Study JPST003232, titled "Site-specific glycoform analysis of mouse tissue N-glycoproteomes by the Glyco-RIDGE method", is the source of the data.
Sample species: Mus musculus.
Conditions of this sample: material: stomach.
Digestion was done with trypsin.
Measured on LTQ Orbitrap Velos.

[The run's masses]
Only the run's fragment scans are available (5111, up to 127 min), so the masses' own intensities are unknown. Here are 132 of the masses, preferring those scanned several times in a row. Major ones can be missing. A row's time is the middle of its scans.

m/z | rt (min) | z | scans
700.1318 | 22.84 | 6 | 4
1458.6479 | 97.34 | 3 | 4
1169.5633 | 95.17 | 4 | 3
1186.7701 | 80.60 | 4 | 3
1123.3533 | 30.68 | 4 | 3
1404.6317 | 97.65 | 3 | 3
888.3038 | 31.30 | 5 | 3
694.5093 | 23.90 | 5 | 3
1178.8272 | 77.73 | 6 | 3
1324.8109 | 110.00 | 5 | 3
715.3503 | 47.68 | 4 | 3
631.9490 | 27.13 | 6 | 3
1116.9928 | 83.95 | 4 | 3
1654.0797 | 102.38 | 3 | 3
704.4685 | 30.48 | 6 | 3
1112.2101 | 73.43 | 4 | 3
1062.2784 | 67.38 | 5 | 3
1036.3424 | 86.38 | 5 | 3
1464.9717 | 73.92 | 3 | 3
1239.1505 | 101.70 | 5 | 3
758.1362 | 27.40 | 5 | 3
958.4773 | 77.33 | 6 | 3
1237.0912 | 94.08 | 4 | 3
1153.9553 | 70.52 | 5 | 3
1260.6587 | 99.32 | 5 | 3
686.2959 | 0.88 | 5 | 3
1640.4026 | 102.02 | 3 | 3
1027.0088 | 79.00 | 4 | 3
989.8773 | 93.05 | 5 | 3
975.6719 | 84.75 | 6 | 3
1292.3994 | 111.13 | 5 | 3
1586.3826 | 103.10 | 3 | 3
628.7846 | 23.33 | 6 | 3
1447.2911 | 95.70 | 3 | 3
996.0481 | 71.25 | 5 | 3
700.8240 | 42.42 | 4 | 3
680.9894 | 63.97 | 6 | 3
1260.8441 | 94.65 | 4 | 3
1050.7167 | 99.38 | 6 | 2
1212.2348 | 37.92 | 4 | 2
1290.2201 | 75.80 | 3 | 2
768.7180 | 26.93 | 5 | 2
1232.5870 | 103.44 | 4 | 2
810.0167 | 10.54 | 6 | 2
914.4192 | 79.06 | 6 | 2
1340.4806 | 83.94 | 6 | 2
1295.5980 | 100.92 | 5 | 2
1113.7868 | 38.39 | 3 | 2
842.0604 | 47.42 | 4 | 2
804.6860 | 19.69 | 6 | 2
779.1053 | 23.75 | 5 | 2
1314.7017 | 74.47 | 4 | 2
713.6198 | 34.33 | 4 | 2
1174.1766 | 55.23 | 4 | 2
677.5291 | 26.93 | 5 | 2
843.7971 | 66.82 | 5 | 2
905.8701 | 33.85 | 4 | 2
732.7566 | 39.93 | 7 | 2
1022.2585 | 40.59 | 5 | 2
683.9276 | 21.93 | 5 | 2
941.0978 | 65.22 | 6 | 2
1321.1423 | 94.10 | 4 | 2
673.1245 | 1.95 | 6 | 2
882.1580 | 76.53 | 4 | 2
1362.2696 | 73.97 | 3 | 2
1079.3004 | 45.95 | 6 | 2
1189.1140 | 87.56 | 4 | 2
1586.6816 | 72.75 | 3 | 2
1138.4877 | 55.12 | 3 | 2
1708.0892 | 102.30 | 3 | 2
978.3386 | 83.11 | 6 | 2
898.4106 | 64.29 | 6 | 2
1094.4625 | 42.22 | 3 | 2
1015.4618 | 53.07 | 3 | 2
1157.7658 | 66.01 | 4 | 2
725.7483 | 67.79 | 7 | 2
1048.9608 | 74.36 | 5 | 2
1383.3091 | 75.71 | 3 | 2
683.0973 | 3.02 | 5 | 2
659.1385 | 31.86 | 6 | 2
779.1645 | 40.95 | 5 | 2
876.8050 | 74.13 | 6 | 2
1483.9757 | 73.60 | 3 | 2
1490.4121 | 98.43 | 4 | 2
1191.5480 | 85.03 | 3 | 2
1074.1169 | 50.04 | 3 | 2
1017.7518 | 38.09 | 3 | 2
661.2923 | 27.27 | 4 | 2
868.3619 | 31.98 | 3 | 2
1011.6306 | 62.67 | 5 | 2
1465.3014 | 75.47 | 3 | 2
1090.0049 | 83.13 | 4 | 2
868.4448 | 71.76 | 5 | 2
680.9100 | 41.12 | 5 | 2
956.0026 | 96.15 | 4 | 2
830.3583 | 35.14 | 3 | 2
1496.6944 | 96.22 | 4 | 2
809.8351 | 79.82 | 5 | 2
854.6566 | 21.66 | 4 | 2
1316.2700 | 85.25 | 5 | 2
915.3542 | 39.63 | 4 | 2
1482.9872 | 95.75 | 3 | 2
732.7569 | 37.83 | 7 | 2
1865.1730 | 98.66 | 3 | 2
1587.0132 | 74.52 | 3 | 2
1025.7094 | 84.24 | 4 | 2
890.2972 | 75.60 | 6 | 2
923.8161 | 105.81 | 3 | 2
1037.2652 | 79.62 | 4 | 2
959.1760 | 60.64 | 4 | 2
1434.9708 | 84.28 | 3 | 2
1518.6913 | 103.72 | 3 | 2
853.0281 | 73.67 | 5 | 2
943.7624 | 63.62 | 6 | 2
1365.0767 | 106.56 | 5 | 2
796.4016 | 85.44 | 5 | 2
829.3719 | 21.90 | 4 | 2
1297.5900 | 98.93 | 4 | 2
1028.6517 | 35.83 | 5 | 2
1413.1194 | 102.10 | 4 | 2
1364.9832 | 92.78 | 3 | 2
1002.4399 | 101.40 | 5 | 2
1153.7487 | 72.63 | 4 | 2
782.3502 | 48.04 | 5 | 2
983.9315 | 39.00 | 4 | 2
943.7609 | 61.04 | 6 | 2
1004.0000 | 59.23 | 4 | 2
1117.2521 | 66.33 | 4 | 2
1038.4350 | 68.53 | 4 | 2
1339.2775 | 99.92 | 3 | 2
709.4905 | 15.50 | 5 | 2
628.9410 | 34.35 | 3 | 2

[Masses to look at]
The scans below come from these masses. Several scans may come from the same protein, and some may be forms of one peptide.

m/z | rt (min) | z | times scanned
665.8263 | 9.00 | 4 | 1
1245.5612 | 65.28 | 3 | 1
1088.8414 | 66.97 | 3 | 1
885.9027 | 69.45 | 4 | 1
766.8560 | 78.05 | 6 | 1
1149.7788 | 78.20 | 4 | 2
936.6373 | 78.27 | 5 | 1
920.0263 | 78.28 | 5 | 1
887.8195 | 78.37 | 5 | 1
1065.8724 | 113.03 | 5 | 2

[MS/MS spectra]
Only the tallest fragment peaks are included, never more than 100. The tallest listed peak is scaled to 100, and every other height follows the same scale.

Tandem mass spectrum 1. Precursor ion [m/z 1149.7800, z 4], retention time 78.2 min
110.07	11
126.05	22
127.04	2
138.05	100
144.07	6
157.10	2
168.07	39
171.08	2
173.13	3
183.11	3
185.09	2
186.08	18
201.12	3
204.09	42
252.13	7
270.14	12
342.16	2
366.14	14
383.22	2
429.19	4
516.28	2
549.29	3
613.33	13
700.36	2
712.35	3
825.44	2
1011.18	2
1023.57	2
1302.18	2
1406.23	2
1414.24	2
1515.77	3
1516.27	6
Fragment matches: imm. H (110.07), HexNAc fragment oxonium (138.05), HexNAc fragment oxonium (144.07), int. SP-CO (157.10), HexNAc-2H2O oxonium (168.07), int. LS-CO (173.13), int. LS-H2O (183.11), int. SP (185.09), HexNAc-H2O oxonium (186.08), int. LS (201.12), HexNAc oxonium (204.09), b3 (342.16), HexHexNAc oxonium (366.14), b4 (429.19), y4 (549.29), y5 (712.35), y6 (825.44), y8 (1023.57), Y0++ (1414.24), Y1++ (1515.77), Y1++ 13C (1516.27)
Sequence: FGHSPLINLTGGLSHASDVVLYHQHK, glycosylated (about 1769 Da of glycan, composition uncertain), 0.90
Protein: Prolow-density lipoprotein receptor-related protein 1 (Lrp1, Q91ZX7)

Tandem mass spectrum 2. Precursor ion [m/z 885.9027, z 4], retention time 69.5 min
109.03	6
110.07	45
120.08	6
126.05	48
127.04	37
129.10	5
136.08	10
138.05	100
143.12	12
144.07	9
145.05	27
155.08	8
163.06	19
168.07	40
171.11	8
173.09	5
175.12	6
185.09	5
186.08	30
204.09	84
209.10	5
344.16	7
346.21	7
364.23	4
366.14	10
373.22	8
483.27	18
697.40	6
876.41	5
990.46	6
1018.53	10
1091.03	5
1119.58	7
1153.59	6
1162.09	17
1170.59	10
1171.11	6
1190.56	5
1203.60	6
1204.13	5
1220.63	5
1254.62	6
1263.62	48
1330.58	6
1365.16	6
Fragment matches: imm. H (110.07), imm. F (120.08), y1-H2O (129.10), imm. Y (136.08), HexNAc fragment oxonium (138.05), HexNAc fragment oxonium (144.07), HexNAc-2H2O oxonium (168.07), HexNAc-H2O oxonium (186.08), HexNAc oxonium (204.09), int. HA (209.10), y3 (346.21), HexHexNAc oxonium (366.14), y4 (483.27), y6 (697.40), b8 (876.41), b9 (990.46), y9 (1018.53), y10 (1119.58), Y0++ (1162.09), y11-NH3 (1203.60), y11 (1220.63), Y1++ (1263.62), Y2++ (1365.16)
Sequence: ADGSFRLEN[Glycan:HexNAc2Hex5]ITTGTYTIHAQK as its M+1 isotope, 0.90
Protein: BOS complex subunit NOMO1 (Nomo1, Q6GQT9)

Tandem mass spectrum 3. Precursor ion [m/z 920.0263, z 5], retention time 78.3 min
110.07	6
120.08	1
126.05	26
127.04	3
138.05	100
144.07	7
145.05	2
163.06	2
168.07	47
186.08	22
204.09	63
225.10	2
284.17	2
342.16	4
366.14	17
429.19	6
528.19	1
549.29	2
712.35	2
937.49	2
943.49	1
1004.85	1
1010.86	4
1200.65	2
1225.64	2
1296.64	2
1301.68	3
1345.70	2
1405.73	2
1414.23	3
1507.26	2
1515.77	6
Fragment matches: imm. H (110.07), imm. F (120.08), HexNAc fragment oxonium (138.05), HexNAc fragment oxonium (144.07), HexNAc-2H2O oxonium (168.07), HexNAc-H2O oxonium (186.08), HexNAc oxonium (204.09), int. HS (225.10), y2 (284.17), b3 (342.16), HexHexNAc oxonium (366.14), b4 (429.19), Hex2HexNAc oxonium (528.19), y4 (549.29), y5 (712.35), b19-H2O++ (943.49), Y1+++ (1010.86), y10 (1225.64), Y0++ (1414.23), Y1++ (1515.77)
Sequence: FGHSPLINLTGGLSHASDVVLYHQHK, glycosylated (about 1769 Da of glycan, composition uncertain), 0.90
Protein: Prolow-density lipoprotein receptor-related protein 1 (Lrp1, Q91ZX7)

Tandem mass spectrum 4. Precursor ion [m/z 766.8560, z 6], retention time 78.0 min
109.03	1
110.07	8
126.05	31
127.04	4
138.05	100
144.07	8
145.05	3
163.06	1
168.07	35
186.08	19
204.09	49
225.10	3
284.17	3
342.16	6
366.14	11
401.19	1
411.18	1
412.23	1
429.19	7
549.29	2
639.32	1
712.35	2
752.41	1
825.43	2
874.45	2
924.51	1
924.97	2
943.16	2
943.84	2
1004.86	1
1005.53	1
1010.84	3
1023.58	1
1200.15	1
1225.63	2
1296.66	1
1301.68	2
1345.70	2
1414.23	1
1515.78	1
Fragment matches: imm. H (110.07), HexNAc fragment oxonium (138.05), HexNAc fragment oxonium (144.07), HexNAc-2H2O oxonium (168.07), HexNAc-H2O oxonium (186.08), HexNAc oxonium (204.09), int. HS (225.10), y2 (284.17), b3 (342.16), HexHexNAc oxonium (366.14), a4 (401.19), b4-H2O (411.18), y3 (412.23), b4 (429.19), y4 (549.29), b6 (639.32), y5 (712.35), b7 (752.41), y6 (825.43), y16++ (874.45), y7 (924.51), y17++ (924.97), Y0+++ (943.16), Y1+++ (1010.84), y22++ (1200.15), y10 (1225.63), y11 (1296.66), Y0++ (1414.23), Y1++ (1515.78)
Sequence: FGHSPLINLTGGLSHASDVVLYHQHK, glycosylated (about 1769 Da of glycan, composition uncertain), 0.90
Protein: Prolow-density lipoprotein receptor-related protein 1 (Lrp1, Q91ZX7)

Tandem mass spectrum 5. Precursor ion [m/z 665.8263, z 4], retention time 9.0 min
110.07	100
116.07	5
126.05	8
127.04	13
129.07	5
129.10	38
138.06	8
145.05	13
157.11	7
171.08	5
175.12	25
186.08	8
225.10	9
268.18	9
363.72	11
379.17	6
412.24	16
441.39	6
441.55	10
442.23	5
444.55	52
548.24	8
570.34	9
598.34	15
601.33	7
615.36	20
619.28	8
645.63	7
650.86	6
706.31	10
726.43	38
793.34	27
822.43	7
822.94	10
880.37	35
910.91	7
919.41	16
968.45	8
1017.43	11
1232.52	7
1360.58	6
Fragment matches: imm. H (110.07), y1-H2O (157.11), y1 (175.12), int. SH (225.10), b2-NH3 (268.18), b6++ (363.72), int. PGSH (379.17), b7++ (412.24), y5 (548.24), a5 (570.34), b5 (598.34), b11++ (601.33), y6 (619.28), y19+++ (645.63), b12++ (650.86), y7 (706.31), b6 (726.43), y8 (793.34), b15++ (822.43), b15++ 13C (822.94), y9 (880.37), y18++ (919.41), y10 (1017.43), y12 (1232.52), y13 (1360.58)
Sequence: RKPSEKPPGSHVQSQHSSSANGSDR, 0.99
Protein: DNA-binding protein SMUBP-2 (Ighmbp2, P40694)

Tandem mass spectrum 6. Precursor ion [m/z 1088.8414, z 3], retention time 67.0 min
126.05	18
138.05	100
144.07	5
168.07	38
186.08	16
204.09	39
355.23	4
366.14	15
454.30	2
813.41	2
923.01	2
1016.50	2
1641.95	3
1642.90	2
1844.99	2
Fragment matches: HexNAc fragment oxonium (138.05), HexNAc fragment oxonium (144.07), HexNAc-2H2O oxonium (168.07), HexNAc-H2O oxonium (186.08), HexNAc oxonium (204.09), b3 (355.23), HexHexNAc oxonium (366.14), b4 (454.30), y7 (813.41), Y1++ (923.01), Y0 (1641.95), Y1 (1844.99)
Sequence: LLQVVYLHSNN[Glycan:HexNAc4Hex5]ITK, 0.90
Protein: Biglycan (Bgn, P28653)

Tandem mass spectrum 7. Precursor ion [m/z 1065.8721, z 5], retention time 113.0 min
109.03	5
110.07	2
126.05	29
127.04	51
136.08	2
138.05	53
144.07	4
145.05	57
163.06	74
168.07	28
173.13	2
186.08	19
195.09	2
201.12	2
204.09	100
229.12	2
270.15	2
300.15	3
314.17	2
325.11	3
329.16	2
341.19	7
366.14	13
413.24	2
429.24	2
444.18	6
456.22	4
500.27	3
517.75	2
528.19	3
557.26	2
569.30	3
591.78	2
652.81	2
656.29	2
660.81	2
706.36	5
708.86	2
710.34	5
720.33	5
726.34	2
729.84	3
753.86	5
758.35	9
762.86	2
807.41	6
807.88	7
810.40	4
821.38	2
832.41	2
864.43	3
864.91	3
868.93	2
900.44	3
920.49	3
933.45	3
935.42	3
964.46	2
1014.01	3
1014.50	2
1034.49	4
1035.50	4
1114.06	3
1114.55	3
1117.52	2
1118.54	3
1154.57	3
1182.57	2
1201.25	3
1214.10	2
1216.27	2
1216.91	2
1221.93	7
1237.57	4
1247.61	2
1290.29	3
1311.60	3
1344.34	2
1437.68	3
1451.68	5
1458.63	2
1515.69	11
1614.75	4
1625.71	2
Fragment matches: imm. H (110.07), imm. Y (136.08), HexNAc fragment oxonium (138.05), HexNAc fragment oxonium (144.07), HexNAc-2H2O oxonium (168.07), int. VT-CO (173.13), HexNAc-H2O oxonium (186.08), int. GH (195.09), int. VT (201.12), HexNAc oxonium (204.09), int. DL (229.12), int. VEA (300.15), int. EAL (314.17), b3 (329.16), y3 (341.19), HexHexNAc oxonium (366.14), int. LVEA (413.24), int. SLVE (429.24), b4 (444.18), y4 (456.22), b9++ (517.75), Hex2HexNAc oxonium (528.19), b5 (557.26), y5 (569.30), y10++ (591.78), b12-NH3++ (652.81), y11++ (656.29), y6 (706.36), b13-H2O++ (708.86), b6 (720.33), y13-CH4SO++ (726.34), y12++ (729.84), y13++ (758.35), y7 (807.41), y14++ (807.88), b7 (821.38), y15++ (864.43), y8 (920.49), b8 (935.42), y17++ (964.46), y18++ (1014.01), b9 (1034.49), y9 (1035.50), y20++ (1114.06), b10-H2O (1117.52), y21-H2O++ (1154.57), y10 (1182.57), y22++ (1214.10), Y1+++ (1221.93), y11 (1311.60), b26-H2O++ (1437.68), Y5+++ (1451.68), y13 (1515.69), y14 (1614.75)
Sequence: RGDDLYTN[Glycan:HexNAc2Hex9]VTVSLVEALVGFEM[Oxidation]DITHLDGHK, 0.90
Protein: DnaJ homolog subfamily B member 11 (Dnajb11, Q99KV1)

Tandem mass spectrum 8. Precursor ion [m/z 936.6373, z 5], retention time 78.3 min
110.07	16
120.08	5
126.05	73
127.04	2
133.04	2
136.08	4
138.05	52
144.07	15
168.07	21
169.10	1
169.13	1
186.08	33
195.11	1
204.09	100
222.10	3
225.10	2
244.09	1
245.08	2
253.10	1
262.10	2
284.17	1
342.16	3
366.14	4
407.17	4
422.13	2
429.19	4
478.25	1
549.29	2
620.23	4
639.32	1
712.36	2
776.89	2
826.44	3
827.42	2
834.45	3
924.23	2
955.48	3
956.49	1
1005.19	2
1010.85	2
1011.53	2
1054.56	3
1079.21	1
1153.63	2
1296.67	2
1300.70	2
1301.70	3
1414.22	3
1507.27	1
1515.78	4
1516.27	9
Fragment matches: imm. H (110.07), imm. F (120.08), imm. Y (136.08), HexNAc fragment oxonium (138.05), HexNAc fragment oxonium (144.07), HexNAc-2H2O oxonium (168.07), HexNAc-H2O oxonium (186.08), HexNAc oxonium (204.09), int. HS (225.10), y2 (284.17), b3 (342.16), HexHexNAc oxonium (366.14), b4 (429.19), y4 (549.29), b6 (639.32), y5 (712.36), Y1+++ (1010.85), y11 (1296.67), Y0++ (1414.22), Y1++ (1515.78), Y1++ 13C (1516.27)
Sequence: FGHSPLINLTGGLSHASDVVLYHQHK with an N-glycan of about 1851 Da, composition not settled, taking the precursor as the M+1 isotope peak, 0.90
Protein: Prolow-density lipoprotein receptor-related protein 1 (Lrp1, Q91ZX7)

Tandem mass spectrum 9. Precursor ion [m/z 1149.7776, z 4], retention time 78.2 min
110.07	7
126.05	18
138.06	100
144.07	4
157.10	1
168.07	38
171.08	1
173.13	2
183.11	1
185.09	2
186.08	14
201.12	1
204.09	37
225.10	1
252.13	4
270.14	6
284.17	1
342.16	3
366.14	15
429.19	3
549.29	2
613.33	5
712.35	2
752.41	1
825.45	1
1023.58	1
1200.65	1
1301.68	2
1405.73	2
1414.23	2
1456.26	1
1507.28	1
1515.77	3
Fragment matches: imm. H (110.07), HexNAc fragment oxonium (138.06), HexNAc fragment oxonium (144.07), int. SP-CO (157.10), HexNAc-2H2O oxonium (168.07), int. LS-CO (173.13), int. LS-H2O (183.11), int. SP (185.09), HexNAc-H2O oxonium (186.08), int. LS (201.12), HexNAc oxonium (204.09), int. HS (225.10), y2 (284.17), b3 (342.16), HexHexNAc oxonium (366.14), b4 (429.19), y4 (549.29), y10++ (613.33), y5 (712.35), b7 (752.41), y6 (825.45), y8 (1023.58), Y0++ (1414.23), Y1++ (1515.77)
Sequence: FGHSPLINLTGGLSHASDVVLYHQHK plus an N-glycan near 1769 Da; its composition is open, 0.90
Protein: Prolow-density lipoprotein receptor-related protein 1 (Lrp1, Q91ZX7)

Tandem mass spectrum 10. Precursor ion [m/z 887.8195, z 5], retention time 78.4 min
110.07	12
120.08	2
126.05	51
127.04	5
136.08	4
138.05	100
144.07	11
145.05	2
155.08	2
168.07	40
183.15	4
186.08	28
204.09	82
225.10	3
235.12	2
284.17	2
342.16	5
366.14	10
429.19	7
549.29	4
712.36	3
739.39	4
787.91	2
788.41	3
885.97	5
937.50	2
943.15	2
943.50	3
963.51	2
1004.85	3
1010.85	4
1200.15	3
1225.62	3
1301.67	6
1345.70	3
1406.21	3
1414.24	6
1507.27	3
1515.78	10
Fragment matches: imm. H (110.07), imm. F (120.08), imm. Y (136.08), HexNAc fragment oxonium (138.05), HexNAc fragment oxonium (144.07), HexNAc-2H2O oxonium (168.07), HexNAc-H2O oxonium (186.08), HexNAc oxonium (204.09), int. HS (225.10), y2 (284.17), b3 (342.16), HexHexNAc oxonium (366.14), b4 (429.19), y4 (549.29), y5 (712.36), Y0+++ (943.15), Y1+++ (1010.85), y22++ (1200.15), y10 (1225.62), Y0++ (1414.24), Y1++ (1515.78)
Sequence: FGHSPLINLTGGLSHASDVVLYHQHK with an N-glycan of about 1607 Da, composition not settled, taking the precursor as the M+1 isotope peak, 0.90
Protein: Prolow-density lipoprotein receptor-related protein 1 (Lrp1, Q91ZX7)

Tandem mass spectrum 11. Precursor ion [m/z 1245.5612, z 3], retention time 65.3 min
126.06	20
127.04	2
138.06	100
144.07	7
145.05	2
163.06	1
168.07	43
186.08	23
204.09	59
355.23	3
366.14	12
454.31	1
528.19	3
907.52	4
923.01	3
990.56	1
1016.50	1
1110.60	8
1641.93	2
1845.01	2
Fragment matches: no assignments
Sequence: no peptide assigned

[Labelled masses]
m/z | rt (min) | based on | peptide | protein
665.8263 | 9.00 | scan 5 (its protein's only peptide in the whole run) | RKPSEKPPGSHVQSQHSSSANGSDR | Ighmbp2 (rests on one peptide)
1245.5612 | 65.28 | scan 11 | unlabelled | -
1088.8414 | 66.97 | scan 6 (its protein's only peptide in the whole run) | LLQVVYLHSNN[Glycan:HexNAc4Hex5]ITK | Bgn (rests on one peptide)
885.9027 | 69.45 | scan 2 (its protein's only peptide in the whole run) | ADGSFRLEN[Glycan:HexNAc2Hex5]ITTGTYTIHAQK as its M+1 isotope | Nomo1 (rests on one peptide)
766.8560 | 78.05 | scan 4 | FGHSPLINLTGGLSHASDVVLYHQHK plus an N-glycan near 1769 Da; its composition is open | Lrp1
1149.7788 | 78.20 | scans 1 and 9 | FGHSPLINLTGGLSHASDVVLYHQHK plus an N-glycan near 1769 Da; its composition is open | Lrp1
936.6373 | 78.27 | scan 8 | FGHSPLINLTGGLSHASDVVLYHQHK carrying about 1851 Da of N-glycan of unsettled composition, taking the precursor as the M+1 isotope peak | Lrp1
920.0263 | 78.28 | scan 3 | FGHSPLINLTGGLSHASDVVLYHQHK plus an N-glycan near 1769 Da; its composition is open | Lrp1
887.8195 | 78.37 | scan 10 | FGHSPLINLTGGLSHASDVVLYHQHK, glycosylated (about 1607 Da of glycan, composition uncertain), taking the precursor as the M+1 isotope peak | Lrp1
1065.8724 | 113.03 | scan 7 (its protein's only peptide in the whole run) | RGDDLYTN[Glycan:HexNAc2Hex9]VTVSLVEALVGFEM[Oxidation]DITHLDGHK | Dnajb11 (rests on one peptide)